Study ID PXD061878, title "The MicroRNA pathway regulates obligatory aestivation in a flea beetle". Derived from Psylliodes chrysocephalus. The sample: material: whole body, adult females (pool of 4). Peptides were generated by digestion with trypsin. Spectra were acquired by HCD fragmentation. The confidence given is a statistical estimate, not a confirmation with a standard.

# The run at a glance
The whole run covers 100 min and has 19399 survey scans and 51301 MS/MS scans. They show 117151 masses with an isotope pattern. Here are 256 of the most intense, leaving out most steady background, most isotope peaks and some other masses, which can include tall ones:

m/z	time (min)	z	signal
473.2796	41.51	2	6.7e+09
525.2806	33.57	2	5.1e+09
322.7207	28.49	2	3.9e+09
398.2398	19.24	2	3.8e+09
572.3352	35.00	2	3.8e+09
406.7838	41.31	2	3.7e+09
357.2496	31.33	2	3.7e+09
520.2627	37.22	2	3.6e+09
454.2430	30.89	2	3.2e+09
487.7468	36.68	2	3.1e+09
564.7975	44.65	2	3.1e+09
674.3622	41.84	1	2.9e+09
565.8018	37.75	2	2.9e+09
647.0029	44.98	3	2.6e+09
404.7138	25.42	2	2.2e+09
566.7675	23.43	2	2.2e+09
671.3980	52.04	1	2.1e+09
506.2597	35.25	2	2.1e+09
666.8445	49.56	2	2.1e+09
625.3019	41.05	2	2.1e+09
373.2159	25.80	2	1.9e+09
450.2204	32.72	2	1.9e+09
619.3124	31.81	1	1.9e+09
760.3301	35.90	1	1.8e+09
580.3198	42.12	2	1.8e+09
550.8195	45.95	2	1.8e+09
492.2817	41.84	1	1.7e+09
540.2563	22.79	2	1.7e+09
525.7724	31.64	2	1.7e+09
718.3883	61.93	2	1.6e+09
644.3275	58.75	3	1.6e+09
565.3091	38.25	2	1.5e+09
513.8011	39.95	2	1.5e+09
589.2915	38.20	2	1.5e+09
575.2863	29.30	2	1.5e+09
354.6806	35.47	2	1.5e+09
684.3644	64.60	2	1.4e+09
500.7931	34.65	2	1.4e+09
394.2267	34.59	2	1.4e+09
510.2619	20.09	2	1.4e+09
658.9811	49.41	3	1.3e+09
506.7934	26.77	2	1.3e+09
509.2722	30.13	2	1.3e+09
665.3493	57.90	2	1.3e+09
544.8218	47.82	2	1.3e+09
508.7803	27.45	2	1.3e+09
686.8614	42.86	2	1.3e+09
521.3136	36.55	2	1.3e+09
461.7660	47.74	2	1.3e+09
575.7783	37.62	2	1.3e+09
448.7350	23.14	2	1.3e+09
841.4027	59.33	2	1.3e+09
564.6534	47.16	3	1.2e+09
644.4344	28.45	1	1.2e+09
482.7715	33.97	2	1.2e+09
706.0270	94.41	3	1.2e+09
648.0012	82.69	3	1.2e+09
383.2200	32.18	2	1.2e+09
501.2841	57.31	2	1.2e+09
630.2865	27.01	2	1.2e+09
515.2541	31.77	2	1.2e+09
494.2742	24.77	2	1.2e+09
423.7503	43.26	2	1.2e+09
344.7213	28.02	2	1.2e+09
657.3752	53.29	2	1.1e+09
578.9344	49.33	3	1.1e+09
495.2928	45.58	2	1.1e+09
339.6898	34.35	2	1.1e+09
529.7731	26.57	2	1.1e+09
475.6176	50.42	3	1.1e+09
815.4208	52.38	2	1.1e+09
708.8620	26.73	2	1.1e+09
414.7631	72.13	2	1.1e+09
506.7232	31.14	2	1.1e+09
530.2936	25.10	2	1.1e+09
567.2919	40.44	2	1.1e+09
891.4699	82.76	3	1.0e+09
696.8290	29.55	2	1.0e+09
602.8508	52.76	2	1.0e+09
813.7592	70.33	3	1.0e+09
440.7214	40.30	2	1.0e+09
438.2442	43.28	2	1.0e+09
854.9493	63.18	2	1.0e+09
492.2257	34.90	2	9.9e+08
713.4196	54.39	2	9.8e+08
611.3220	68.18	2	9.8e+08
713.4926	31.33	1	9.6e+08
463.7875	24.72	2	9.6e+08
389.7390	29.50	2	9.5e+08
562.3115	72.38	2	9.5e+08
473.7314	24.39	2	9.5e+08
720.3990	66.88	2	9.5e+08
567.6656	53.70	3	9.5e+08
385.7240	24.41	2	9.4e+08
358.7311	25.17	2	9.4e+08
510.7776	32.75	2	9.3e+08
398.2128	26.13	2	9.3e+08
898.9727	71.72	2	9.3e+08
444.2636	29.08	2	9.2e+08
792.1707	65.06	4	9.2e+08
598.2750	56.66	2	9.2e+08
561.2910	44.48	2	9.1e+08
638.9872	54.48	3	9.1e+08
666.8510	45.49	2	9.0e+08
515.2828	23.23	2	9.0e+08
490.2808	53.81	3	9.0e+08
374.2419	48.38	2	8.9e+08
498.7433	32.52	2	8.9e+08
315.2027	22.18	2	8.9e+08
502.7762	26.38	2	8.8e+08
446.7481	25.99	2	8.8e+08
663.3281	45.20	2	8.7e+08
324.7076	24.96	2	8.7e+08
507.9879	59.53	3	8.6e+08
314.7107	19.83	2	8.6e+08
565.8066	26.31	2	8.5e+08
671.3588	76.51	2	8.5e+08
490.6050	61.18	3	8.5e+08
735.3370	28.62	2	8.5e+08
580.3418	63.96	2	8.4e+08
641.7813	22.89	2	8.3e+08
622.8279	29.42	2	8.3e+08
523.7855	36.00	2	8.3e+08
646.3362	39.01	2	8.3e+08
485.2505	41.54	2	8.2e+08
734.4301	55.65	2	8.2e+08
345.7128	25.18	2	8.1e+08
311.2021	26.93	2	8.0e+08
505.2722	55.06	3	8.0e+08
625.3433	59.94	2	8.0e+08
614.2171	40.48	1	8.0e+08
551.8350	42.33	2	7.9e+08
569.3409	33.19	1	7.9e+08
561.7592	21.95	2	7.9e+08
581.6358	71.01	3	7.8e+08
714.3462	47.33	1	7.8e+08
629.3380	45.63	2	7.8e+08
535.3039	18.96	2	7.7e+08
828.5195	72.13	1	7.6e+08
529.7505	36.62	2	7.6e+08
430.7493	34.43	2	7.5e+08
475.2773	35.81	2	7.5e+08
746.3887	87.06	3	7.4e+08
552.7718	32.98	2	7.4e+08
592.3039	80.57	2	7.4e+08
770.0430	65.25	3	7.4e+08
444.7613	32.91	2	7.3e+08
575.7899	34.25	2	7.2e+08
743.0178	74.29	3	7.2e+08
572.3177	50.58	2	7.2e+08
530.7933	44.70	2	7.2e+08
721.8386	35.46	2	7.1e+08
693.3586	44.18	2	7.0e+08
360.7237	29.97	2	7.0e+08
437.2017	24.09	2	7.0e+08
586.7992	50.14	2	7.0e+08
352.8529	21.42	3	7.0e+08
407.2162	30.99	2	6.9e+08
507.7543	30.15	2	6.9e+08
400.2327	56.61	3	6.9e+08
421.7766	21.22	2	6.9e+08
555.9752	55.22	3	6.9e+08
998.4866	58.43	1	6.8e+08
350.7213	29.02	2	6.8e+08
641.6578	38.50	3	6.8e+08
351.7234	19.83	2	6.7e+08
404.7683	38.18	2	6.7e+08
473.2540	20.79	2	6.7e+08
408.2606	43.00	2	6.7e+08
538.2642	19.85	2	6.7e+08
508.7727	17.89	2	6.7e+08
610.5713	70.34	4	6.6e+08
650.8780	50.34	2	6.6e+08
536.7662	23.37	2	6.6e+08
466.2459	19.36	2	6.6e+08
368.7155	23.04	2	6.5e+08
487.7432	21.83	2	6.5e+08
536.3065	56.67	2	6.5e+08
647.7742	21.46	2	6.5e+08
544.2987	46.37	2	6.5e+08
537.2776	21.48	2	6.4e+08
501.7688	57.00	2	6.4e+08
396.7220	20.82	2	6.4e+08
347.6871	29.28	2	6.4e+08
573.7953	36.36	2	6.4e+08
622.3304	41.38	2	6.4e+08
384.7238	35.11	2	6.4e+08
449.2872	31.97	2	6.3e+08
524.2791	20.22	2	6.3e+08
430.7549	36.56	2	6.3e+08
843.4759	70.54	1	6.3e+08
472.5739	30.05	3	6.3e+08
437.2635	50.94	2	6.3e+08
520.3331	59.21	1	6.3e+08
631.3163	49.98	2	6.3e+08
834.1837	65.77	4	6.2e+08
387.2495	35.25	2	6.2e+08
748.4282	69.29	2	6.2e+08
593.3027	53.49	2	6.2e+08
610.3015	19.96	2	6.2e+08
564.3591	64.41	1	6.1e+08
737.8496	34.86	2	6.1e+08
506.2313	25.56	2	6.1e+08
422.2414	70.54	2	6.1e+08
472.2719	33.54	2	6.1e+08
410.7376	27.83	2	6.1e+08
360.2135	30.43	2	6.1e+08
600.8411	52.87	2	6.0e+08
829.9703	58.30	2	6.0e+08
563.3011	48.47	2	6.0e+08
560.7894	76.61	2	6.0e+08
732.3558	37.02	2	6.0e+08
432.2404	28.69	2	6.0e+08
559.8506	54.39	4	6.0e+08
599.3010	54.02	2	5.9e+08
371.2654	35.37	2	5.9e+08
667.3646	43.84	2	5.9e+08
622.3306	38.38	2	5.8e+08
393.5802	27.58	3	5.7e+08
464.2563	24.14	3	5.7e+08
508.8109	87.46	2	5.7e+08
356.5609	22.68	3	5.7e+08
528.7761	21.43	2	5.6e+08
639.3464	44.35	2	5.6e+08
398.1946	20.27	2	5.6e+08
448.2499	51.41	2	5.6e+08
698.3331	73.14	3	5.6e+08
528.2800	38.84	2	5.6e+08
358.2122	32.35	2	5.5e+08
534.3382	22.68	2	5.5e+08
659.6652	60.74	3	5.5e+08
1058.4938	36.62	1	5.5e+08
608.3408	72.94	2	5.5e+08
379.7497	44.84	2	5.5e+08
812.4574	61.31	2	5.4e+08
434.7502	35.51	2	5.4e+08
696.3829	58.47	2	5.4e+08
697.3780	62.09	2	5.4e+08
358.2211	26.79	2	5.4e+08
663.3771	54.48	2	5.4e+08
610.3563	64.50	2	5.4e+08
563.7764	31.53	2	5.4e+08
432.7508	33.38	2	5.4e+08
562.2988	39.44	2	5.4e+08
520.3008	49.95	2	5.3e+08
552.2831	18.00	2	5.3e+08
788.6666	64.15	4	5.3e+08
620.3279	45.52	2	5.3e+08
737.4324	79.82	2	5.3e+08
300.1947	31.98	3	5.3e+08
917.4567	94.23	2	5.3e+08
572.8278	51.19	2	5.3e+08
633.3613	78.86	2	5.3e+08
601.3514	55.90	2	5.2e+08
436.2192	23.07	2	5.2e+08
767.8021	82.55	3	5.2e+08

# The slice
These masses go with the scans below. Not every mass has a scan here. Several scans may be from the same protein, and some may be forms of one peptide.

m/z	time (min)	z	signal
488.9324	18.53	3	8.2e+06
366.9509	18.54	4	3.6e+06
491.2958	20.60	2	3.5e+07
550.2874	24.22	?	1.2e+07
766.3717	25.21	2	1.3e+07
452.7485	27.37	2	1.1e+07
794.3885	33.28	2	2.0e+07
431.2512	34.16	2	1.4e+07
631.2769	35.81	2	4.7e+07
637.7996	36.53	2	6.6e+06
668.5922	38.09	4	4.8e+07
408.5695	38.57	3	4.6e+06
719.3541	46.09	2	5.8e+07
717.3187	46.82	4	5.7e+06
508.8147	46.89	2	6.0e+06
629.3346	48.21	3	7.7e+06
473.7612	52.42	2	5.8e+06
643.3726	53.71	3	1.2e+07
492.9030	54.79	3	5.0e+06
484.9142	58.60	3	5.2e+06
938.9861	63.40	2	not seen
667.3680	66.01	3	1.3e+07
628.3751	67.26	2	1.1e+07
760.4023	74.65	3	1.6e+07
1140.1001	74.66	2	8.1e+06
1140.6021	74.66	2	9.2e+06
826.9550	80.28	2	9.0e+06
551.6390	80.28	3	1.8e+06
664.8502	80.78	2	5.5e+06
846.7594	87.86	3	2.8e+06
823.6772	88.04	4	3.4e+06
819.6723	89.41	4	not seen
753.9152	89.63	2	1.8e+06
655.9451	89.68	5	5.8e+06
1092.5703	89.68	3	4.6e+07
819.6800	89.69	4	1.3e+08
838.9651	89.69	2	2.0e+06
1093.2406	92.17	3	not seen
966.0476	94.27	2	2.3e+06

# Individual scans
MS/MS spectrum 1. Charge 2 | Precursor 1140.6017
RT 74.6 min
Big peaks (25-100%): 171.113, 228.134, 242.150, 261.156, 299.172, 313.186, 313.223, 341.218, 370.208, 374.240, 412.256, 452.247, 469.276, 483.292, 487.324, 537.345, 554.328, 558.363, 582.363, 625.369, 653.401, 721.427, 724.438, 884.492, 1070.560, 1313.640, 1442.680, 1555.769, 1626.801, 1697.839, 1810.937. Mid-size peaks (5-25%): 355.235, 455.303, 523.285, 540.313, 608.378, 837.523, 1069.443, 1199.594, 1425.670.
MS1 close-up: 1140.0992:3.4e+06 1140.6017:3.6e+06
Hits: {"AVGLQLAAIENEGEYYAILNK picked at isotope +1": "confident"}
Source protein: C-type lectin domain-containing protein (PSYICH_LOCUS10545, A0A9P0GBZ3)
Fragment ions: b2 = 171.113, b3 = 228.134, int. LQ = 242.150, y2 = 261.156, int. GLQ = 299.172, int. QLA = 313.186, a4 = 313.223, b4 = 341.218, int. LQL = 355.235, y3 = 374.240, int. GLQL = 412.256, b5-NH3 = 452.247, b5 = 469.276, y4 = 487.324, y5 = 558.363, b6 = 582.363, b7 = 653.401, y6 = 721.427, b8 = 724.438, b9 = 837.523, y7 = 884.492, y9 = 1070.560, y10 = 1199.594, y11 = 1313.640, y12-NH3 = 1425.670, y12 = 1442.680, y13 = 1555.769, y14 = 1626.801, y15 = 1697.839, y16 = 1810.937

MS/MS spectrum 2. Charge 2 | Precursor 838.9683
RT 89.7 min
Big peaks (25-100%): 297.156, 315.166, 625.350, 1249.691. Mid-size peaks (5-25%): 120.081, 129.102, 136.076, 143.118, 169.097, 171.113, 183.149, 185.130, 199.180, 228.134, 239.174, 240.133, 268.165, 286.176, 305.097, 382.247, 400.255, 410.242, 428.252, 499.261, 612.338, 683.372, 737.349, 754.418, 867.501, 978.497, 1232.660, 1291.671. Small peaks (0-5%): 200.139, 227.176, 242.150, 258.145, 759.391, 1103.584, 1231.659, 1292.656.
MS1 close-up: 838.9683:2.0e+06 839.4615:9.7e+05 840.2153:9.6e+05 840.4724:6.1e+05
Hits: {"GIGSIPDAVLAALTNHK": "confident"}
Source protein: Acetyl-CoA hydrolase (PSYICH_LOCUS1176, A0A9P0CIF1)
Fragment ions: y1-H2O = 129.102, a2 = 143.118, b2 = 171.113, int. LA = 185.130, a3 = 200.139, b3 = 228.134, int. IGS-H2O = 240.133, int. IGS = 258.145, int. ALT-H2O = 268.165, int. ALT = 286.176, b4-H2O = 297.156, b4 = 315.166, a5 = 400.255, b5-H2O = 410.242, b5 = 428.252, y4 = 499.261, y5 = 612.338, y12^2 = 625.350, y7 = 754.418, y8 = 867.501, y12-NH3 = 1232.660, y12 = 1249.691

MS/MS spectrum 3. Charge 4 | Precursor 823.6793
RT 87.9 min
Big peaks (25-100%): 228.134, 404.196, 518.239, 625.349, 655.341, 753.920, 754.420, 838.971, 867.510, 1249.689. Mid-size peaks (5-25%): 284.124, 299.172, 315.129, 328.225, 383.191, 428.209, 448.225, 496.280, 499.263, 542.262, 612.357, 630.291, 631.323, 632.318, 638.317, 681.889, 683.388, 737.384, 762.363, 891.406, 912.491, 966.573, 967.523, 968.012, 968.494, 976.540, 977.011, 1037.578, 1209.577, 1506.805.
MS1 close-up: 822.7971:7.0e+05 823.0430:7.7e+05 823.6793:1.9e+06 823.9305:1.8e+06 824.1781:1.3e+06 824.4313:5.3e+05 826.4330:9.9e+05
Against scan 2, the neutral mass is about 1614.77 Da heavier. Recurring here: that scan's y4, y8, y12 and y12^2.
Hits: {"NIAENLVEDGATLQM[Oxidation]GIGSIPDAVLAALTNHK": "confident"}
Source protein: Acetyl-CoA hydrolase (PSYICH_LOCUS1176, A0A9P0CIF1)
Fragment ions: b2 = 228.134, int. PDA = 284.124, b3 = 299.172, int. AEN = 315.129, int. PDAV = 383.191, b4 = 428.209, int. PDAVL = 496.280, y4 = 499.263, b5 = 542.262, y12^2 = 625.349, b6-NH3 = 638.317, b6 = 655.341, y13^2 = 681.889, y6 = 683.388, b7-NH3 = 737.384, y15^2 = 753.920, b7 = 754.420, y17^2 = 838.971, y8 = 867.510, y18^2 = 912.491, y9 = 966.573, y19-H2O^2 = 967.523, y19-NH3^2 = 968.012, b12-H2O = 1209.577, y12 = 1249.689

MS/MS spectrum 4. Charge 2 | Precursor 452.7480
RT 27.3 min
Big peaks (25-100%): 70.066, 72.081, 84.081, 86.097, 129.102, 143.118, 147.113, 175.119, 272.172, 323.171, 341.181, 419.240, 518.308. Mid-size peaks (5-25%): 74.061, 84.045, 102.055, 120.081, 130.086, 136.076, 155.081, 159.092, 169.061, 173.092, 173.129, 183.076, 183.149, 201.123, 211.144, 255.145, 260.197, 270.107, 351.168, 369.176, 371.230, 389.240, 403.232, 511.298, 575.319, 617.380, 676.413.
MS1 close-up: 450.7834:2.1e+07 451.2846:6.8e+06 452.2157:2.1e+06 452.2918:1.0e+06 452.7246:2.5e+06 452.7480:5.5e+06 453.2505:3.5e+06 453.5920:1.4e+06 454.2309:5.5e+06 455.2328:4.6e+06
Hits: {"EGTVVFPR": "confident"}
Source protein: Nicotinate phosphoribosyltransferase (PSYICH_LOCUS2535, A0A9P0G5T0)
Fragment ions: immonium P = 70.066, immonium V = 72.081, immonium T = 74.061, immonium E-H2O = 84.045, a1 = 102.055, immonium F = 120.081, b2-H2O = 169.061, int. TV-CO = 173.129, y1 = 175.119, int. TV = 201.123, y2-NH3 = 255.145, b3-H2O = 270.107, y2 = 272.172, b4-H2O = 369.176, y3 = 419.240, y4 = 518.308, y5 = 617.380

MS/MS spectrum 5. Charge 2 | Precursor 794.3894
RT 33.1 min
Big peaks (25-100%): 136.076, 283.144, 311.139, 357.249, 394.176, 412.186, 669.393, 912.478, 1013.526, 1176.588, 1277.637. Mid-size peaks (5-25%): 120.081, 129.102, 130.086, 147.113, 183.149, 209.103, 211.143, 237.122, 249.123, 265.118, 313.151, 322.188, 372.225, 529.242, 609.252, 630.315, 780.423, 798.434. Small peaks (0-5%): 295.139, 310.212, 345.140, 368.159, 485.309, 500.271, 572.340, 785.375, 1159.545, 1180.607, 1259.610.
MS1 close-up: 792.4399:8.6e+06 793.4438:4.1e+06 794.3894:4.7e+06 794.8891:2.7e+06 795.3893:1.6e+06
Hits: {"YFTYTNEPSQPIK": "confident"}
Source protein: Acetyl-CoA hydrolase (PSYICH_LOCUS1176, A0A9P0CIF1)
Fragment ions: immonium F = 120.081, y1-H2O = 129.102, y1-NH3 = 130.086, immonium Y = 136.076, y1 = 147.113, int. PI-CO = 183.149, int. PI = 211.143, int. TY-CO = 237.122, int. FT = 249.123, int. TY = 265.118, a2 = 283.144, int. PSQ-H2O = 295.139, b2 = 311.139, int. PSQ = 313.151, int. TNE = 345.140, y3 = 357.249, b3-H2O = 394.176, b3 = 412.186, y4 = 485.309, y5 = 572.340, y11-H2O^2 = 630.315, y6 = 669.393, y7-H2O = 780.423, parent-H2O^2 = 785.375, y7 = 798.434, y8 = 912.478, y9 = 1013.526, y10 = 1176.588, y11 = 1277.637

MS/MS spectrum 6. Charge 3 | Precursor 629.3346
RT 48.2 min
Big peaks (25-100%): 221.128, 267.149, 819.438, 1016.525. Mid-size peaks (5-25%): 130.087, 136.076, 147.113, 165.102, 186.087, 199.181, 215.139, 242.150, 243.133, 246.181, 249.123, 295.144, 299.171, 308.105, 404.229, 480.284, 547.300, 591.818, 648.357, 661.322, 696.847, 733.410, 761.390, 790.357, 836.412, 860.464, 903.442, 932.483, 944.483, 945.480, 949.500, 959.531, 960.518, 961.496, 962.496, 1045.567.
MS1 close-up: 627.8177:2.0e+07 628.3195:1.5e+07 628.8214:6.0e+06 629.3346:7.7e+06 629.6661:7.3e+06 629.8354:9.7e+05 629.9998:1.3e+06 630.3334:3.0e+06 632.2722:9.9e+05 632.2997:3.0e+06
Hits: {"TFGDGIIHISHIDYAVK": "confident"}
Source protein: Acetyl-CoA hydrolase (PSYICH_LOCUS1176, A0A9P0CIF1)
Fragment ions: y1-NH3 = 130.087, immonium Y = 136.076, y1 = 147.113, a2 = 221.128, y2 = 246.181, b2 = 249.123, y4 = 480.284, y10^2 = 591.818, y11^2 = 648.357, y13^2 = 733.410, y15^2 = 819.438, y8 = 932.483, y9 = 1045.567
Likely also present: NAIVVVDGAPFR (2+, m/z 629.35): b2 = 186.087, b3 = 299.171, y5 = 547.300, y7 = 761.390, y8 = 860.464, y9 = 959.531

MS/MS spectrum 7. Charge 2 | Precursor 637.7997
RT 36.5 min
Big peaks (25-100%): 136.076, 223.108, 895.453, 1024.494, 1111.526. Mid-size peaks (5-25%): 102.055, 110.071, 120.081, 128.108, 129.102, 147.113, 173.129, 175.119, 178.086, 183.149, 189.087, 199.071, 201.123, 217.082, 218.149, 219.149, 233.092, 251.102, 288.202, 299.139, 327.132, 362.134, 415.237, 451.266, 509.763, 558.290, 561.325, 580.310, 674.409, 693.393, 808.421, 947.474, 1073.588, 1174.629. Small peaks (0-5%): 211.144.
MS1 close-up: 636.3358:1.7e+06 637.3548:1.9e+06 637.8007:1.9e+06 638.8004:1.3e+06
Hits: {"YSESDIEYLR": "confident"}
Source protein: Nicotinate phosphoribosyltransferase (PSYICH_LOCUS2535, A0A9P0G5T0)
Fragment ions: immonium E = 102.055, immonium Y = 136.076, y1 = 175.119, int. SE-CO = 189.087, int. SE-H2O = 199.071, int. SE = 217.082, a2 = 223.108, b2-H2O = 233.092, b2 = 251.102, y2 = 288.202, b3-H2O = 362.134, y3 = 451.266, y4 = 580.310, y5 = 693.393, y6 = 808.421, y7 = 895.453, y8 = 1024.494, y9 = 1111.526
Likely also present: VTGDNIITIEAK (2+, m/z 637.35): y1 = 147.113, b2 = 201.123, y2 = 218.149, y5 = 561.325, y6 = 674.409, y10 = 1073.588, y11 = 1174.629

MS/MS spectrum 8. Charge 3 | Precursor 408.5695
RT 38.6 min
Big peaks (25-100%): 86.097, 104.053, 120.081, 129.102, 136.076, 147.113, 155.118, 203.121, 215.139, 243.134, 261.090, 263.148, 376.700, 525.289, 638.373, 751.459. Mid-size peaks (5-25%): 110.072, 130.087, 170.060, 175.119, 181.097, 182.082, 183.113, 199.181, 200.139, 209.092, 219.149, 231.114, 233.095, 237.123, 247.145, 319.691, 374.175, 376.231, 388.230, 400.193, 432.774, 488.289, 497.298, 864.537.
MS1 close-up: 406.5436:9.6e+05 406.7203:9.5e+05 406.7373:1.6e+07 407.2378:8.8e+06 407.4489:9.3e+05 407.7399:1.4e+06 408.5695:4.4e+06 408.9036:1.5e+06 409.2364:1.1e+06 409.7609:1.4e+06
Hits: {"VMELLIHVNR": "confident"}
Source protein: Proteasome-associated protein ECM29 homolog (PSYICH_LOCUS12830, A0A9P0D5U3)
Fragment ions: immonium L/I = 86.097, immonium M = 104.053, immonium H = 110.072, y1 = 175.119, a2 = 203.121, int. EL-CO = 215.139, b2 = 231.114, int. ME-CO = 233.095, int. EL = 243.134, int. ME = 261.090, y4^2 = 263.148, y5^2 = 319.691, int. MEL = 374.175, y6^2 = 376.231, y3 = 388.230, y7^2 = 432.774, y8-H2O^2 = 488.289, y8^2 = 497.298, y4 = 525.289, y5 = 638.373, y6 = 751.459, y7 = 864.537

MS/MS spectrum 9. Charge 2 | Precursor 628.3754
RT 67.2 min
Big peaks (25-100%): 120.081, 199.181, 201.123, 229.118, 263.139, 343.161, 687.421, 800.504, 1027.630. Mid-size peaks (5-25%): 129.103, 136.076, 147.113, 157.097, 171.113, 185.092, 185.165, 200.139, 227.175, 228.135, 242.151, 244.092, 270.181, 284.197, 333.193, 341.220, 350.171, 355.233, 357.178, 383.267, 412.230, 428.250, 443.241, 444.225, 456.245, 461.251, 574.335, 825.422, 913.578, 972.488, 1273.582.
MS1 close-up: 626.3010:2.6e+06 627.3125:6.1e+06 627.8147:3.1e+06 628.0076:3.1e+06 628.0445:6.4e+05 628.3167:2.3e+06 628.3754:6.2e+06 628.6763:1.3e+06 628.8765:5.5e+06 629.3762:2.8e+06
Hits: {"VENLLLLQWK": "confident"}
Source protein: Nicotinate phosphoribosyltransferase (PSYICH_LOCUS2535, A0A9P0G5T0)
Fragment ions: y1-H2O = 129.103, y1 = 147.113, int. LL-CO = 199.181, int. NL-CO = 200.139, a2 = 201.123, int. LL = 227.175, int. NL = 228.135, b2 = 229.118, int. LQ = 242.151, int. EN = 244.092, y2 = 333.193, int. NLL = 341.220, b3 = 343.161, int. LLQ = 355.233, int. ENL = 357.178, a4 = 428.250, y3-H2O = 443.241, y3-NH3 = 444.225, b4 = 456.245, y3 = 461.251, y4 = 574.335, y5 = 687.421, y6 = 800.504, y8 = 1027.630

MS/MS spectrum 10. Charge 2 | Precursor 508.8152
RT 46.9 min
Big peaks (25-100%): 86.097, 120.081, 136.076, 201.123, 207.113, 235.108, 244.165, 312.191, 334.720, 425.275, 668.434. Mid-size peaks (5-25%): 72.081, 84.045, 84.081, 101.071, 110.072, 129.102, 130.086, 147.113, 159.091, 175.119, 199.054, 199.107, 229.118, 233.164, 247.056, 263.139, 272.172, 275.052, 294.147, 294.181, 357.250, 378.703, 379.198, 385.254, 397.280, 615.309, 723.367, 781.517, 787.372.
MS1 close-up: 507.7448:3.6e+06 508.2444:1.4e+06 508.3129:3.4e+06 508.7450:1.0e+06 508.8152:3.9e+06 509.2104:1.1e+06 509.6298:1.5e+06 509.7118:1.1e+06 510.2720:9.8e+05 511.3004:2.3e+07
Hits: {"AYLPTIIPK picked at isotope +1": "confident"}
Source protein: Proteasome-associated protein ECM29 homolog (PSYICH_LOCUS12830, A0A9P0D5U3)
Fragment ions: immonium K-NH3 = 84.081, immonium L/I = 86.097, y1-H2O = 129.102, y1-NH3 = 130.086, immonium Y = 136.076, y1 = 147.113, int. PT = 199.107, a2 = 207.113, b2 = 235.108, y2 = 244.165, int. LPT-H2O = 294.181, int. LPT = 312.191, y6^2 = 334.720, y3 = 357.250, int. LPTI = 425.275, y6 = 668.434, y7 = 781.517

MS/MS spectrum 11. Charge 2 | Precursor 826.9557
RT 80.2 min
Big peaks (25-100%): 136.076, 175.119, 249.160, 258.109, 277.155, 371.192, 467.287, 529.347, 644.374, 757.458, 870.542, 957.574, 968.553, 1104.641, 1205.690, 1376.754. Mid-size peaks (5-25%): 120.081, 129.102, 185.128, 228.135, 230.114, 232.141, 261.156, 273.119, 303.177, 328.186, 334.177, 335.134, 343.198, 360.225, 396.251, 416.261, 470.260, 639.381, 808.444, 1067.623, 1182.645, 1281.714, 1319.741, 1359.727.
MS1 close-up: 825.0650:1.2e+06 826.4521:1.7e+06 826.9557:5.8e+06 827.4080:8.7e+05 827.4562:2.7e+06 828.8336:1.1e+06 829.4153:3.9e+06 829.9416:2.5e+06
Hits: {"LYGNTFSLIDLLQR": "confident"}
Source protein: Nicotinate phosphoribosyltransferase (PSYICH_LOCUS2535, A0A9P0G5T0)
Fragment ions: immonium F = 120.081, immonium Y = 136.076, y1 = 175.119, a2 = 249.160, int. GNT = 273.119, b2 = 277.155, y2 = 303.177, b3 = 334.177, int. YGN = 335.134, y3 = 416.261, int. DLLQ = 470.260, y4 = 529.347, y5 = 644.374, y6 = 757.458, y7 = 870.542, y8 = 957.574, y9 = 1104.641, y10 = 1205.690, y11 = 1319.741, y12-NH3 = 1359.727, y12 = 1376.754

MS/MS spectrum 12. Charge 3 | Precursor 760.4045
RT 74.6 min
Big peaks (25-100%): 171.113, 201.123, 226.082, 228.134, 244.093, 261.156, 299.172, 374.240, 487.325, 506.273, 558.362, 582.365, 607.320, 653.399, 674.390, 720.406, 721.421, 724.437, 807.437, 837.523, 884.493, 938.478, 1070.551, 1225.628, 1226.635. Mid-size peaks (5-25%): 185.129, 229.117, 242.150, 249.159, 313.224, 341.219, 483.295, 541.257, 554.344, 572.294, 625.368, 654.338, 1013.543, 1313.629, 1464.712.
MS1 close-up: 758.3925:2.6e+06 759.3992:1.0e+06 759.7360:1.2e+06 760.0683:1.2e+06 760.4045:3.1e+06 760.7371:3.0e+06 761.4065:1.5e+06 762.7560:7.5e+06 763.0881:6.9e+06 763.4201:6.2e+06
Hits: {"AVGLQLAAIENEGEYYAILNK": "confident"}
Source protein: C-type lectin domain-containing protein (PSYICH_LOCUS10545, A0A9P0GBZ3)
Fragment ions: b2 = 171.113, int. LA = 185.129, int. EN-H2O = 226.082, b3 = 228.134, int. LQ = 242.150, int. EN = 244.093, y2 = 261.156, int. GLQ = 299.172, a4 = 313.224, b4 = 341.219, y3 = 374.240, y4 = 487.325, y5 = 558.362, b6 = 582.365, b7 = 653.399, y6 = 721.421, b8 = 724.437, b9 = 837.523, y7 = 884.493, y8 = 1013.543, y9 = 1070.551, y11 = 1313.629

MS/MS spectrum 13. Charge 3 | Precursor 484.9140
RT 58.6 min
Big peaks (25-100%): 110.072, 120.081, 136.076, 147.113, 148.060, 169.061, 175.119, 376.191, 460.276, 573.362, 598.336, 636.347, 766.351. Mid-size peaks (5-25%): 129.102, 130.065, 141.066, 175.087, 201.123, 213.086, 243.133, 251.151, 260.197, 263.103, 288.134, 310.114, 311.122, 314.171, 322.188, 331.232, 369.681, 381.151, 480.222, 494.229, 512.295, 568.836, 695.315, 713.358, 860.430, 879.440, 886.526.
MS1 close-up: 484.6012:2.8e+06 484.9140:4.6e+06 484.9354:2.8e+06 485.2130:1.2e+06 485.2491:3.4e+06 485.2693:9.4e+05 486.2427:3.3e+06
Hits: {"IN[Deamidated]GHAVFDLYFR": "probable"}
Source protein: Nicotinate phosphoribosyltransferase (PSYICH_LOCUS2535, A0A9P0G5T0)
Fragment ions: immonium H = 110.072, immonium F = 120.081, immonium Y = 136.076, y1 = 175.119, a2 = 201.123, y3^2 = 243.133, int. N[Deamidated]GH = 310.114, y2 = 322.188, int. N[Deamidated]GHA = 381.151, b5 = 494.229, y4 = 598.336, y5 = 713.358, y6 = 860.430

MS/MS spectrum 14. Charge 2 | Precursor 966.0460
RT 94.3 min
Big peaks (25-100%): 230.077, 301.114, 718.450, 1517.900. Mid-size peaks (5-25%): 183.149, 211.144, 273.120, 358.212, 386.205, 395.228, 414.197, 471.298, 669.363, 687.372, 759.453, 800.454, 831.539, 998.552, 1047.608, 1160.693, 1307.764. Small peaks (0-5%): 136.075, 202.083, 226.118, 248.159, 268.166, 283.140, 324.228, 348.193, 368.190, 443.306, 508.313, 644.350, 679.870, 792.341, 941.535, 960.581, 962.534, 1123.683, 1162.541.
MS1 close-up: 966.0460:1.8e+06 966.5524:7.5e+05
Hits: {"[Carbamidomethyl]-GDAIPIFLSEIPLLFTK": "likely"}
Source protein: Acetyl-CoA hydrolase (PSYICH_LOCUS1176, A0A9P0CIF1), if the peptide is right
Fragment ions: int. IP-CO = 183.149, a2 = 202.083, int. IP = 211.144, b2 = 230.077, y2 = 248.159, a3 = 273.120, b3 = 301.114, int. IPI = 324.228, int. FLS = 348.193, int. PIF = 358.212, a4 = 386.205, y3 = 395.228, b4 = 414.197, int. IPIF = 471.298, y4 = 508.313, int. PIFLSE = 687.372, y6 = 718.450, y13^2 = 759.453, y7 = 831.539, y8 = 960.581, y9 = 1047.608, y10 = 1160.693, y11 = 1307.764, y13 = 1517.900

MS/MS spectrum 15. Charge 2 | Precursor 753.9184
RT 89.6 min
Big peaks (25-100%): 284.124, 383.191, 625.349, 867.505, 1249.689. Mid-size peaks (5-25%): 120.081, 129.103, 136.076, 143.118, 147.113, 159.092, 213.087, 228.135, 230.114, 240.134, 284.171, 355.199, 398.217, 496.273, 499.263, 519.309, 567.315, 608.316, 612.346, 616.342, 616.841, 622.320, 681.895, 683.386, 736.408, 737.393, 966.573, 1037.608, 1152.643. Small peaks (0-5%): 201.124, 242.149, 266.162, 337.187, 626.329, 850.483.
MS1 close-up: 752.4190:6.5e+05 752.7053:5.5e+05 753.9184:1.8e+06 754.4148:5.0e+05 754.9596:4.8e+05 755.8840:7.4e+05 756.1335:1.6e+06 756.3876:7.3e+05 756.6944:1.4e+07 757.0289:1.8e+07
Compared with scan 2, this peptide measures about 170.10 Da lighter. The peaks in common include scan 2's y4, y5, y8, y12 and y12^2.
Hits: {"GSIPDAVLAALTNHK": "confident"}
Source protein: Acetyl-CoA hydrolase (PSYICH_LOCUS1176, A0A9P0CIF1)
Fragment ions: y1-H2O = 129.103, y1 = 147.113, int. SI = 201.124, int. PD = 213.087, b3-H2O = 240.134, y2-H2O = 266.162, int. PDA = 284.124, y2 = 284.171, b4-H2O = 337.187, b4 = 355.199, int. PDAV = 383.191, y3 = 398.217, int. PDAVL = 496.273, y4 = 499.263, y10^2 = 519.309, int. PDAVLA = 567.315, y5 = 612.346, y12-H2O^2 = 616.342, y12-NH3^2 = 616.841, b7-H2O = 622.320, y12^2 = 625.349, y13^2 = 681.895, y6 = 683.386, y7-H2O = 736.408, y7-NH3 = 737.393, y8-NH3 = 850.483, y8 = 867.505, y9 = 966.573, y10 = 1037.608, y11 = 1152.643, y12 = 1249.689

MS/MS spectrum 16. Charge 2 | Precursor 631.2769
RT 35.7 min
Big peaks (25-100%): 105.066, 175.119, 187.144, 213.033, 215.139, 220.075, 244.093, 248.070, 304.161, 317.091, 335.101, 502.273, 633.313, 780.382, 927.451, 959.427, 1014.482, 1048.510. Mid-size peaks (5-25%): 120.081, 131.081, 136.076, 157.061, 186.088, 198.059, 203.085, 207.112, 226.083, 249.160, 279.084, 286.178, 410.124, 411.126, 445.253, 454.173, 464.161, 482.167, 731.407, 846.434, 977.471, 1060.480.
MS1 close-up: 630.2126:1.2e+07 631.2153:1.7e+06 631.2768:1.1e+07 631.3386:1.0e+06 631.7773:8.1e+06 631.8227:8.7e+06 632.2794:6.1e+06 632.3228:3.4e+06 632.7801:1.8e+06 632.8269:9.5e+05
Hits: {"SC[Carbamidomethyl]SFFMGGNVR": "confident"}
Source protein: Acetyl-CoA hydrolase (PSYICH_LOCUS1176, A0A9P0CIF1)
Fragment ions: immonium F = 120.081, y1 = 175.119, a2 = 220.075, b2 = 248.070, b3-H2O = 317.091, b3 = 335.101, y4 = 445.253, a4 = 454.173, b4-H2O = 464.161, b4 = 482.167, y5 = 502.273, y6 = 633.313, y7 = 780.382, y8 = 927.451, y9 = 1014.482

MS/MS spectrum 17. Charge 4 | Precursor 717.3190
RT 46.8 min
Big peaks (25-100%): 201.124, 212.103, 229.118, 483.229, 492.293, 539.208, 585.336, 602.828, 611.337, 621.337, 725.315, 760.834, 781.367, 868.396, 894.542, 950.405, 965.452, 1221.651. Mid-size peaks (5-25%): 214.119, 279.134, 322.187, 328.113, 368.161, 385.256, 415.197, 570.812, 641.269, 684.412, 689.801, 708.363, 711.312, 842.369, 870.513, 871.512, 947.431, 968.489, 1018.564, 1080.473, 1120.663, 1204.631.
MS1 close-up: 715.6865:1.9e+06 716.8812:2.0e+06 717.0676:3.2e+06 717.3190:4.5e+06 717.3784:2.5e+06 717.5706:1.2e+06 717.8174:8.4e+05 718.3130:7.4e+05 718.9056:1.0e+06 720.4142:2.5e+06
Hits: {"DITVC[Carbamidomethyl]HMHTEGPAAYTDPSC[Carbamidomethyl]EGIFR picked at isotope +2": "confident"}
Source protein: Acetyl-CoA hydrolase (PSYICH_LOCUS1176, A0A9P0CIF1)
Fragment ions: a2 = 201.124, b2 = 229.118, y2 = 322.187, y8^2 = 483.229, y4 = 492.293, y5 = 621.337, b11^2 = 641.269, b12^2 = 689.801, b13^2 = 725.315, b14^2 = 760.834, y6 = 781.367, b15^2 = 842.369, y7 = 868.396, y8-H2O = 947.431, b17^2 = 950.405, y8 = 965.452, y9 = 1080.473

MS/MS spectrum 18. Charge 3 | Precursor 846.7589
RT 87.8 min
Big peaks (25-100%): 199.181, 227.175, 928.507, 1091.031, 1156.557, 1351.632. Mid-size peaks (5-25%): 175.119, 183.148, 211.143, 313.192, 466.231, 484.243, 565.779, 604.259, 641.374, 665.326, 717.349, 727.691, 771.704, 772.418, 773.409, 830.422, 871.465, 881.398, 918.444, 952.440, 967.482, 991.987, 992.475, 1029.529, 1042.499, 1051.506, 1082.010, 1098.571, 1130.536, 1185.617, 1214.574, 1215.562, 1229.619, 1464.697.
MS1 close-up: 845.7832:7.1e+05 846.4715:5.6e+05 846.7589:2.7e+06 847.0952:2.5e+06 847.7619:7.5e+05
Hits: {"IIMPTFEEIIHYVASEAQSTMK": "confident"}
Source protein: Proteasome-associated protein ECM29 homolog (PSYICH_LOCUS12830, A0A9P0D5U3)
Fragment ions: a2 = 199.181, b2 = 227.175, y4 = 466.231, int. PTFEE = 604.259, y6 = 665.326, int. PTFEEI = 717.349, y19^3 = 727.691, y8 = 881.398, y16^2 = 918.444, y9 = 952.440, y17^2 = 991.987, y18^2 = 1042.499, y10 = 1051.506, y19-H2O^2 = 1082.010, y19^2 = 1091.031, y20^2 = 1156.557, y11 = 1214.574, y12 = 1351.632, y13 = 1464.697

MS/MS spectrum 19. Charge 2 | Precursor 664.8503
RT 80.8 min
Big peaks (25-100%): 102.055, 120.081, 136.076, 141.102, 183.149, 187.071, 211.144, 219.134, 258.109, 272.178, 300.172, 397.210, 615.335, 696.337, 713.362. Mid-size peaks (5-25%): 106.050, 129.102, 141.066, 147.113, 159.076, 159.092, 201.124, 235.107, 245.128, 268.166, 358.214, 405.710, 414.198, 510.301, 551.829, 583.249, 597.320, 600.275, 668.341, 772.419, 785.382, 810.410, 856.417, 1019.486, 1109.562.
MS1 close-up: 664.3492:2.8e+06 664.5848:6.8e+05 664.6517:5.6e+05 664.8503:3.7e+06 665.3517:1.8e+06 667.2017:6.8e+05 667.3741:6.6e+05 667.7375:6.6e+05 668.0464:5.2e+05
Hits: {"LWLDNAPIGELS picked at isotope +1": "probable"}
Source protein: Nicotinate phosphoribosyltransferase (PSYICH_LOCUS2535, A0A9P0G5T0)
Fragment ions: immonium E = 102.055, y1 = 106.050, immonium W = 159.092, y2-H2O = 201.124, y2 = 219.134, int. PIG = 268.166, a2 = 272.178, b2 = 300.172, int. PIGE = 397.210, int. LDNA = 414.198, y6-H2O = 597.320, y6 = 615.335, b6-NH3 = 696.337, b6 = 713.362, b7 = 810.410, b10 = 1109.562

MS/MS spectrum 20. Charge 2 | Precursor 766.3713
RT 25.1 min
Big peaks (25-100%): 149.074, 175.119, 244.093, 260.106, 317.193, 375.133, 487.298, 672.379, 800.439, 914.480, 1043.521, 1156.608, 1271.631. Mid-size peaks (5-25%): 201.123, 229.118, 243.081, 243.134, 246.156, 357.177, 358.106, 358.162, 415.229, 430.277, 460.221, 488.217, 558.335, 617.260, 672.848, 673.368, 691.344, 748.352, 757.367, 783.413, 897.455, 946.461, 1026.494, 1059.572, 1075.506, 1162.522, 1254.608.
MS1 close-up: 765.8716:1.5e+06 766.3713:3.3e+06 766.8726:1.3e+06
Hits: {"MQDLENQNAGLAAR picked at isotope +1": "probable"}
Source protein: Lamin (PSYICH_LOCUS3194, A0A9P0CK42)
Fragment ions: y1 = 175.119, int. DL-CO = 201.123, int. DL = 229.118, b2-NH3 = 243.081, int. LE = 243.134, int. QD = 244.093, y2 = 246.156, b2 = 260.106, y3 = 317.193, int. QDL = 357.177, b3-NH3 = 358.106, int. DLE = 358.162, b3 = 375.133, y4 = 430.277, a4 = 460.221, y5 = 487.298, b4 = 488.217, y6 = 558.335, b5 = 617.260, y7 = 672.379, y13-H2O^2 = 691.344, y8-NH3 = 783.413, y8 = 800.439, y9-NH3 = 897.455, y9 = 914.480, y10-NH3 = 1026.494, y10 = 1043.521, y11 = 1156.608, y12-NH3 = 1254.608, y12 = 1271.631

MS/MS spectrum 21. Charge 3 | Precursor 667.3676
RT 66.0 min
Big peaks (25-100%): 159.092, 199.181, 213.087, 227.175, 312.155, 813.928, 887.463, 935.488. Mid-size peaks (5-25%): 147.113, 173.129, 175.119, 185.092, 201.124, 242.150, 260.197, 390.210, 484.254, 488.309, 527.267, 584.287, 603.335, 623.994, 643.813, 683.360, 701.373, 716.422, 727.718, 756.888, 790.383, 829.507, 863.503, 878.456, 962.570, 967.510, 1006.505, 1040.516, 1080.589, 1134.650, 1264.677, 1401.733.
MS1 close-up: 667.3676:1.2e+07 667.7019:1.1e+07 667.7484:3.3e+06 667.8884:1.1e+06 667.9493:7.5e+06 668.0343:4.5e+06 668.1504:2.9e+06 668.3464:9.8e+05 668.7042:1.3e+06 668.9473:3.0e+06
Hits: {"LIFPQHSNSFLLDVELK": "confident"}
Source protein: Cysteine and histidine-rich domain-containing protein (PSYICH_LOCUS2764, A0A9P0CKL3)
Fragment ions: y1 = 147.113, a2 = 199.181, b2 = 227.175, y2 = 260.197, y4 = 488.309, y5 = 603.335, y12^2 = 701.373, y6 = 716.422, y14^2 = 813.928, y7 = 829.507, y15-H2O^2 = 878.456, y15^2 = 887.463, y16-NH3^2 = 935.488, b9-H2O = 1006.505, y11 = 1264.677, y12 = 1401.733

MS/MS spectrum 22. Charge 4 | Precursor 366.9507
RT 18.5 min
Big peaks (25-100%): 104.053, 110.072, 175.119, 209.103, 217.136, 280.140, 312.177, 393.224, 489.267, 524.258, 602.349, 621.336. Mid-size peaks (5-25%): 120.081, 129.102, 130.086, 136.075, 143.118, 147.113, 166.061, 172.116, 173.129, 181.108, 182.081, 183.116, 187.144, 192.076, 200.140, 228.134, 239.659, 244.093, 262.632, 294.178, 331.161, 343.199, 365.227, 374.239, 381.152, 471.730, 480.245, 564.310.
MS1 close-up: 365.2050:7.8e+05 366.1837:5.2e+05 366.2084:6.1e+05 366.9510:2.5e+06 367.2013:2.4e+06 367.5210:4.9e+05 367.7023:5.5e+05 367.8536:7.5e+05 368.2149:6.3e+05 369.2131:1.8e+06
Hits: {"AHALINIAHPDHR": "confident"}
Source protein: Acetyl-CoA hydrolase (PSYICH_LOCUS1176, A0A9P0CIF1)
Fragment ions: immonium H = 110.072, y1 = 175.119, a2 = 181.108, int. IN-CO = 200.140, b2 = 209.103, int. IN = 228.134, y4^2 = 262.632, b3 = 280.140, y2 = 312.177, y5^2 = 331.161, a4 = 365.227, b4 = 393.224, y8-NH3^2 = 471.730, y8^2 = 480.245, y4 = 524.258

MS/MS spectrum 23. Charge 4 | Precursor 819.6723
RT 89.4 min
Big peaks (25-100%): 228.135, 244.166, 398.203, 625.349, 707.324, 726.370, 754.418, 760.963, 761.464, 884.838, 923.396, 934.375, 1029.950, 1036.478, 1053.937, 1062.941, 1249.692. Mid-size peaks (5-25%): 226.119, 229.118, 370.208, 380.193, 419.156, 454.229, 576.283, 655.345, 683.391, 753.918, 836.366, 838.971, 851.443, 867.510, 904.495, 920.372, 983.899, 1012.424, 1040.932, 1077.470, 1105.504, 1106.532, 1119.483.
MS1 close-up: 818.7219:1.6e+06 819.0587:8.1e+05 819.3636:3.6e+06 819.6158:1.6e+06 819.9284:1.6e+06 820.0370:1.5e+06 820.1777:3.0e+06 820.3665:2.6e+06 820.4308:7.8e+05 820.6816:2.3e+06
Against scan 3, the neutral mass is about 16.03 Da lighter. Recurring here: scan 3's b6, b7, y6, y8, y12, y12^2, y15^2 and y17^2. Moved by the same mass, divided by the ion's charge: that scan's y18^2 to 904.495.
Hits: {"NIAENLVEDGATLQMGIGSIPDAVLAALTNHK": "probable"}
Source protein: Acetyl-CoA hydrolase (PSYICH_LOCUS1176, A0A9P0CIF1)
Fragment ions: b2 = 228.135, y12^2 = 625.349, b6 = 655.345, y6 = 683.391, y15^2 = 753.918, b7 = 754.418, y17^2 = 838.971, y8 = 867.510, y18^2 = 904.495, y12 = 1249.692

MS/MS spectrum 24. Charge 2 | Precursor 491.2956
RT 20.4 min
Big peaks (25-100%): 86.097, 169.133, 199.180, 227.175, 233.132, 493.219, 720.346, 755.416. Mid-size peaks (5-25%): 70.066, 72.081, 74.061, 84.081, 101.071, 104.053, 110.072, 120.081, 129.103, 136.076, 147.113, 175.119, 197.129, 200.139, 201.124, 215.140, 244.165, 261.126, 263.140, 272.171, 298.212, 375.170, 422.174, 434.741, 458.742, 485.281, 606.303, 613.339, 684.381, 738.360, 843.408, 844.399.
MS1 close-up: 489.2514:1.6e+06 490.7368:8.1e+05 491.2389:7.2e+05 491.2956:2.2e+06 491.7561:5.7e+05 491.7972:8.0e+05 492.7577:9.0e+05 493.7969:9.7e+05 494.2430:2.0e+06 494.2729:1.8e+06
Hits: {"IIAAQVNPR": "confident"}
Source protein: Acetyl-CoA hydrolase (PSYICH_LOCUS1176, A0A9P0CIF1)
Fragment ions: immonium P = 70.066, immonium V = 72.081, immonium L/I = 86.097, immonium Q = 101.071, y1 = 175.119, a2 = 199.180, b2 = 227.175, y2 = 272.171, b3 = 298.212, y4 = 485.281, y5 = 613.339, y6 = 684.381, y7 = 755.416

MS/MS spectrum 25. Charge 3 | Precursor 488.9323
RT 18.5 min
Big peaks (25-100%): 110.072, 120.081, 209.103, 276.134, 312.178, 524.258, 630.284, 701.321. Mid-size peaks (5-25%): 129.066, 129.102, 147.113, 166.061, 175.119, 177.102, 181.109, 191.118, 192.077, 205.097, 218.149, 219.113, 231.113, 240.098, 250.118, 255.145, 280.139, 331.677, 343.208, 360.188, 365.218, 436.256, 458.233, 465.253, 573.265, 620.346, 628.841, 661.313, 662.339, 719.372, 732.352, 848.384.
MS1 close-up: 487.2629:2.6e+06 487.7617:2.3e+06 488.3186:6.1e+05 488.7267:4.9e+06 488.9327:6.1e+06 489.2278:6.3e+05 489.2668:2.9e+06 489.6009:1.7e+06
The same neutral mass as scan 22, at another charge and at about the same time. Shared peaks include that scan's b2, b3, y1, y2 and y4.
Hits: {"AHALINIAHPDHR": "confident"}
Source protein: Acetyl-CoA hydrolase (PSYICH_LOCUS1176, A0A9P0CIF1)
Fragment ions: immonium H = 110.072, y1 = 175.119, a2 = 181.109, b2 = 209.103, b3 = 280.139, y2 = 312.178, y12^3 = 465.253, y4 = 524.258, b6 = 620.346, y11^2 = 628.841, y5 = 661.313, y6 = 732.352

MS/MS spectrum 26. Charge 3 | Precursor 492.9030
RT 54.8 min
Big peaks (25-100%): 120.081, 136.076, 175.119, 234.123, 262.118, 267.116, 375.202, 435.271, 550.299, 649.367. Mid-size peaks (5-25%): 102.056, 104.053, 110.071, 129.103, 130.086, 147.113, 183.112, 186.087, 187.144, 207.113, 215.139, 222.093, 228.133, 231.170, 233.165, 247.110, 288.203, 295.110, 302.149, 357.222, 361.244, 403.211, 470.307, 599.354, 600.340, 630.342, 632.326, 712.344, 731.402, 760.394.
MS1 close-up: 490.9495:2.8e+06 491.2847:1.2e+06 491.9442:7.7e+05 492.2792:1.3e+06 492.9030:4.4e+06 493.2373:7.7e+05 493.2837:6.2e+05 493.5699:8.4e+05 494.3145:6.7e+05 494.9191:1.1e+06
Hits: {"MYSGFGGQVDFIR": "confident"}
Source protein: Acetyl-CoA hydrolase (PSYICH_LOCUS1176, A0A9P0CIF1)
Fragment ions: immonium M = 104.053, immonium F = 120.081, immonium Y = 136.076, y1 = 175.119, int. GQ = 186.087, int. QV = 228.133, int. GFG = 262.118, a2 = 267.116, y2 = 288.203, b2 = 295.110, y3 = 435.271, y4 = 550.299, y5 = 649.367, y6-NH3 = 760.394

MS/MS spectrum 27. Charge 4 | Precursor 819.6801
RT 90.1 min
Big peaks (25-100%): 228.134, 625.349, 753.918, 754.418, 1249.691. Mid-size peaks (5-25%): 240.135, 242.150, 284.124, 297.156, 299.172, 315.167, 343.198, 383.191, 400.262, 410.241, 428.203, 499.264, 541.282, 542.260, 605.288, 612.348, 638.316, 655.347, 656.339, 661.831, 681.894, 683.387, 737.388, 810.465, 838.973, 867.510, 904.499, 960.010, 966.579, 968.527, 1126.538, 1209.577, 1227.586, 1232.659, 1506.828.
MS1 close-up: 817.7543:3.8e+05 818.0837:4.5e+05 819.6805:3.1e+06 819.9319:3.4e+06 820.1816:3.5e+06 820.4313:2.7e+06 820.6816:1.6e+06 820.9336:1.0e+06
The same precursor as scan 23. The peaks in common include scan 23's b7, y6, y8, y12, y12^2, y15^2, y17^2 and y18^2.
Hits: {"NIAENLVEDGATLQMGIGSIPDAVLAALTNHK": "confident"}
Source protein: Acetyl-CoA hydrolase (PSYICH_LOCUS1176, A0A9P0CIF1)
Fragment ions: b2 = 228.134, int. LQ = 242.150, int. PDA = 284.124, b3 = 299.172, int. GIGS = 315.167, int. TLQ = 343.198, y4 = 499.264, b5 = 542.260, y5 = 612.348, y12^2 = 625.349, b6-NH3 = 638.316, b6 = 655.347, y13^2 = 681.894, y6 = 683.387, b7-NH3 = 737.388, y15^2 = 753.918, b7 = 754.418, y16^2 = 810.465, y17^2 = 838.973, y8 = 867.510, y18^2 = 904.499, y19-NH3^2 = 960.010, y9 = 966.579, y19^2 = 968.527, b11 = 1126.538, b12-H2O = 1209.577, b12 = 1227.586, y12-NH3 = 1232.659, y12 = 1249.691, y15 = 1506.828

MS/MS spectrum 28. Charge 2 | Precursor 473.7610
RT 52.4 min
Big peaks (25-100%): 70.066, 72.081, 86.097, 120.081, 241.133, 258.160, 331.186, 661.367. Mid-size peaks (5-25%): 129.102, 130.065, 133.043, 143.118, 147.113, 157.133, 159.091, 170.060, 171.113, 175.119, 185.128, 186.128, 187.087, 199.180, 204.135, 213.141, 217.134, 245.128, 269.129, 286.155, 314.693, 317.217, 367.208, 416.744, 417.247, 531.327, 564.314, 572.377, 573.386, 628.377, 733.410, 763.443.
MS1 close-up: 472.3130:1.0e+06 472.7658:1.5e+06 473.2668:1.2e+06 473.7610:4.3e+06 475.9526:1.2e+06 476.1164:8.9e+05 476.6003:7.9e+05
Hits: {"WVPFLER": "probable"}
Source protein: PPPDE domain-containing protein (PSYICH_LOCUS1300, A0A9P0G1P1)
Fragment ions: immonium P = 70.066, immonium V = 72.081, immonium L/I = 86.097, immonium F = 120.081, immonium W = 159.091, y1 = 175.119, int. PF-CO = 217.134, int. PF = 245.128, a2 = 258.160, b2 = 286.155, y5^2 = 331.186, y3 = 417.247, y4 = 564.314, y5 = 661.367

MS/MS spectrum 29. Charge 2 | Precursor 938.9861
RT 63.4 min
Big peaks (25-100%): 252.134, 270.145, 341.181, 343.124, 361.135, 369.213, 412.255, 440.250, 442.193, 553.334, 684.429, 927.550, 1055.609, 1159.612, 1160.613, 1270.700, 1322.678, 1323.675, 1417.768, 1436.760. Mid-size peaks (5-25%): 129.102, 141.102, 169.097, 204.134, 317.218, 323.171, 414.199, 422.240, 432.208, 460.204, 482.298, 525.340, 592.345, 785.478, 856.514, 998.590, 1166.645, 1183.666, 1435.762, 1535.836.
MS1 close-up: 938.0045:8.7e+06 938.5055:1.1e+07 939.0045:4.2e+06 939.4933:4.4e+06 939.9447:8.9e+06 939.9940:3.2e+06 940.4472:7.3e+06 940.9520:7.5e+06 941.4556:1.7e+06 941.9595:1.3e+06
Hits: {"SGDTVFSQGAAATPVDLLK": "confident"}
Source protein: Acetyl-CoA hydrolase (PSYICH_LOCUS1176, A0A9P0CIF1)
Fragment ions: y1-H2O = 129.102, int. ATP-H2O = 252.134, int. ATP = 270.145, int. AATP = 341.181, b4-H2O = 343.124, b4 = 361.135, int. ATPV = 369.213, a5 = 432.208, b5-H2O = 442.193, b5 = 460.204, y6 = 684.429, y7 = 785.478, y8 = 856.514, y9 = 927.550, y10 = 998.590, y11 = 1055.609, y12-NH3 = 1166.645, y12 = 1183.666, y13 = 1270.700, y14 = 1417.768

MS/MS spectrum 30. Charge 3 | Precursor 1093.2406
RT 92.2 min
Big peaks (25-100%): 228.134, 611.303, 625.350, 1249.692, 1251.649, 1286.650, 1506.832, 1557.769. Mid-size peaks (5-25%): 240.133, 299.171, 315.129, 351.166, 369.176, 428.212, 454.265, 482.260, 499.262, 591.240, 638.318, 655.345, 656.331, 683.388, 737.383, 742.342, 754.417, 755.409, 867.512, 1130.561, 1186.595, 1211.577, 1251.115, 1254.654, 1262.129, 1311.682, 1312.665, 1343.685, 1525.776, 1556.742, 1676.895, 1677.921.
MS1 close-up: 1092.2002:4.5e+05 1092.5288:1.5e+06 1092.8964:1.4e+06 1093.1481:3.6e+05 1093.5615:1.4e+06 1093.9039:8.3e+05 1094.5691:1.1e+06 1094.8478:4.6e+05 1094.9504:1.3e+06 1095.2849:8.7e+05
Hits: {"NIAENLVEDGATLQMGIGSIPDAVLAALTNHK picked at isotope +2": "likely", "NIAENLVEDGATLQ[Deamidated]MGIGSIPDAVLAALTNHK picked at isotope +1": "unlikely"}
Source protein: Acetyl-CoA hydrolase (PSYICH_LOCUS1176, A0A9P0CIF1)
Fragment ions under the best match: b2 = 228.134, b3 = 299.171, int. AEN = 315.129, b4 = 428.212, y4 = 499.262, y12^2 = 625.350, b6-NH3 = 638.318, b6 = 655.345, y6 = 683.388, b7-NH3 = 737.383, b7 = 754.417, y8 = 867.512, y12 = 1249.692, y15 = 1506.832

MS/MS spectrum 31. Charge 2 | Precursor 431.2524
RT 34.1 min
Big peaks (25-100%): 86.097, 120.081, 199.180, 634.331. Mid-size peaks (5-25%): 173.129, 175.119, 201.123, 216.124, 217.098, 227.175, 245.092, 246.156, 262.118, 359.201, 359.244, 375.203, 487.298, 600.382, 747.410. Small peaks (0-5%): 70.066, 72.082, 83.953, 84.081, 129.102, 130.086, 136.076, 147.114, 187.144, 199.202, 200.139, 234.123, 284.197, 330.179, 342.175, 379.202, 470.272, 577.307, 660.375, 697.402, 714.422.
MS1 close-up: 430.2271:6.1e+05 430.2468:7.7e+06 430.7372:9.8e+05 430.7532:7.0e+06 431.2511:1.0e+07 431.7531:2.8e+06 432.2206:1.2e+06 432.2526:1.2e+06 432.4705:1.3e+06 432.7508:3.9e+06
Hits: {"FNLQLAR": "confident"}
Source protein: Small ribosomal subunit protein uS7 domain-containing protein (PSYICH_LOCUS9758, A0A9P0GFY3)
Fragment ions: immonium L/I = 86.097, immonium F = 120.081, y1 = 175.119, a2 = 234.123, b2-NH3 = 245.092, y2 = 246.156, b2 = 262.118, y3 = 359.244, b3 = 375.203, y4-NH3 = 470.272, y4 = 487.298, y5 = 600.382, y6-NH3 = 697.402, y6 = 714.422

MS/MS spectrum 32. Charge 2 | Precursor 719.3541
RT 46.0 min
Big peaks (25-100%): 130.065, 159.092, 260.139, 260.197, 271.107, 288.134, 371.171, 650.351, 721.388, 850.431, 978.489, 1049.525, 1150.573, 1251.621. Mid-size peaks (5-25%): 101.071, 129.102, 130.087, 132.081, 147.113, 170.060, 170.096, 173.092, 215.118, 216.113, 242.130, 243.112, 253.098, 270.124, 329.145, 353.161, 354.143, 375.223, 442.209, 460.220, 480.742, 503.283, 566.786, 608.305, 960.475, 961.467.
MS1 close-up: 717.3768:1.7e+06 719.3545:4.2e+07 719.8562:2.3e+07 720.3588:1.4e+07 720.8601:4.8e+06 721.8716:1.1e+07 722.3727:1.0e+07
Hits: {"WTTAQEAFQDLK": "confident"}
Source protein: Acetyl-CoA hydrolase (PSYICH_LOCUS1176, A0A9P0CIF1)
Fragment ions: immonium Q = 101.071, y1-H2O = 129.102, y1-NH3 = 130.087, y1 = 147.113, immonium W = 159.092, int. TA = 173.092, a2 = 260.139, y2 = 260.197, b2-H2O = 270.124, b2 = 288.134, int. AQE = 329.145, b3-H2O = 371.171, y3 = 375.223, b4-H2O = 442.209, b4 = 460.220, y8-H2O^2 = 480.742, y4 = 503.283, y10-H2O^2 = 566.786, y5 = 650.351, y6 = 721.388, y7 = 850.431, y8-H2O = 960.475, y8-NH3 = 961.467, y8 = 978.489, y9 = 1049.525, y10 = 1150.573, y11 = 1251.621

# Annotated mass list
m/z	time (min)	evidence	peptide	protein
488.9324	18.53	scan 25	AHALINIAHPDHR	Acetyl-CoA hydrolase (A0A9P0CIF1)
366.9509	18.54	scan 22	AHALINIAHPDHR	Acetyl-CoA hydrolase (A0A9P0CIF1)
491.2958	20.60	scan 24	IIAAQVNPR	Acetyl-CoA hydrolase (A0A9P0CIF1)
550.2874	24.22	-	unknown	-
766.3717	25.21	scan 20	MQDLENQNAGLAAR picked at isotope +1	Lamin (A0A9P0CK42)
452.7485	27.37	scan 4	EGTVVFPR	Nicotinate phosphoribosyltransferase (A0A9P0G5T0)
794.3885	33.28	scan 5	YFTYTNEPSQPIK	Acetyl-CoA hydrolase (A0A9P0CIF1)
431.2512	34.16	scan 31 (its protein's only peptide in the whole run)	FNLQLAR	Small ribosomal subunit protein uS7 domain-containing protein (A0A9P0GFY3) (rests on one peptide)
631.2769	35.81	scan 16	SC[Carbamidomethyl]SFFMGGNVR	Acetyl-CoA hydrolase (A0A9P0CIF1)
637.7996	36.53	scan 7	YSESDIEYLR	Nicotinate phosphoribosyltransferase (A0A9P0G5T0)
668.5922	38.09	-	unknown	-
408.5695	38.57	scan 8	VMELLIHVNR	Proteasome-associated protein ECM29 homolog (A0A9P0D5U3)
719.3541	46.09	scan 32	WTTAQEAFQDLK	Acetyl-CoA hydrolase (A0A9P0CIF1)
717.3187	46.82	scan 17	DITVC[Carbamidomethyl]HMHTEGPAAYTDPSC[Carbamidomethyl]EGIFR picked at isotope +2	Acetyl-CoA hydrolase (A0A9P0CIF1)
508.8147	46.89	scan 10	AYLPTIIPK picked at isotope +1	Proteasome-associated protein ECM29 homolog (A0A9P0D5U3)
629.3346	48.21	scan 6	TFGDGIIHISHIDYAVK	Acetyl-CoA hydrolase (A0A9P0CIF1)
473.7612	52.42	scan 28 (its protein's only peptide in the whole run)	WVPFLER	PPPDE domain-containing protein (A0A9P0G1P1) (rests on one peptide)
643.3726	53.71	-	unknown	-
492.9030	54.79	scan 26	MYSGFGGQVDFIR	Acetyl-CoA hydrolase (A0A9P0CIF1)
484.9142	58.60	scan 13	IN[Deamidated]GHAVFDLYFR	Nicotinate phosphoribosyltransferase (A0A9P0G5T0)
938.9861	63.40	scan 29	SGDTVFSQGAAATPVDLLK	Acetyl-CoA hydrolase (A0A9P0CIF1)
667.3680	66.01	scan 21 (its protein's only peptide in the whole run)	LIFPQHSNSFLLDVELK	Cysteine and histidine-rich domain-containing protein (A0A9P0CKL3) (rests on one peptide)
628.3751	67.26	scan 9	VENLLLLQWK	Nicotinate phosphoribosyltransferase (A0A9P0G5T0)
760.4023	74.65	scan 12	AVGLQLAAIENEGEYYAILNK	C-type lectin domain-containing protein (A0A9P0GBZ3)
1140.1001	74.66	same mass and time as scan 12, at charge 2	AVGLQLAAIENEGEYYAILNK	C-type lectin domain-containing protein (A0A9P0GBZ3)
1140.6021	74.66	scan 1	AVGLQLAAIENEGEYYAILNK picked at isotope +1	C-type lectin domain-containing protein (A0A9P0GBZ3)
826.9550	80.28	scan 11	LYGNTFSLIDLLQR	Nicotinate phosphoribosyltransferase (A0A9P0G5T0)
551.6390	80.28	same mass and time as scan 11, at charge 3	LYGNTFSLIDLLQR	Nicotinate phosphoribosyltransferase (A0A9P0G5T0)
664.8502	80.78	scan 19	LWLDNAPIGELS picked at isotope +1	Nicotinate phosphoribosyltransferase (A0A9P0G5T0)
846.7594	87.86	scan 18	IIMPTFEEIIHYVASEAQSTMK	Proteasome-associated protein ECM29 homolog (A0A9P0D5U3)
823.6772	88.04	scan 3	NIAENLVEDGATLQM[Oxidation]GIGSIPDAVLAALTNHK	Acetyl-CoA hydrolase (A0A9P0CIF1)
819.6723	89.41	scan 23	NIAENLVEDGATLQMGIGSIPDAVLAALTNHK	Acetyl-CoA hydrolase (A0A9P0CIF1)
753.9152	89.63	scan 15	GSIPDAVLAALTNHK	Acetyl-CoA hydrolase (A0A9P0CIF1)
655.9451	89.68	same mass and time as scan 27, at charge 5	NIAENLVEDGATLQMGIGSIPDAVLAALTNHK	Acetyl-CoA hydrolase (A0A9P0CIF1)
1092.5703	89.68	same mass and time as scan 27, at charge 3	NIAENLVEDGATLQMGIGSIPDAVLAALTNHK	Acetyl-CoA hydrolase (A0A9P0CIF1)
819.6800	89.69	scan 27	NIAENLVEDGATLQMGIGSIPDAVLAALTNHK	Acetyl-CoA hydrolase (A0A9P0CIF1)
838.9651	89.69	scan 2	GIGSIPDAVLAALTNHK	Acetyl-CoA hydrolase (A0A9P0CIF1)
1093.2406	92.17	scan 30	NIAENLVEDGATLQMGIGSIPDAVLAALTNHK picked at isotope +2 (uncertain)	Acetyl-CoA hydrolase (A0A9P0CIF1)
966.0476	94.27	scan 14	[Carbamidomethyl]-GDAIPIFLSEIPLLFTK (uncertain)	Acetyl-CoA hydrolase (A0A9P0CIF1), if the peptide is right

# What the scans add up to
- Scans 2, 3, 5, 6, 15, 16, 17, 22, 23, 24, 25, 26, 27, 29, 30 and 32: 12 peptides of Acetyl-CoA hydrolase (PSYICH_LOCUS1176, A0A9P0CIF1). These scans cover residues 29-41, 47-77, 90-125, 188-196, 200-216, 239-270, 369-381 and 446-458 of its 475 residues. Scan 14 may belong here too.
- Scans 4, 7, 9, 11, 13 and 19: 6 peptides of Nicotinate phosphoribosyltransferase (PSYICH_LOCUS2535, A0A9P0G5T0). These scans cover residues 43-54, 80-89, 119-126, 432-445, 476-485 and 538-549 of its 549 residues.
- Scans 8, 10 and 18: 3 peptides of Proteasome-associated protein ECM29 homolog (PSYICH_LOCUS12830, A0A9P0D5U3). These scans cover residues 51-60, 538-559 and 1096-1104 of its 1813 residues.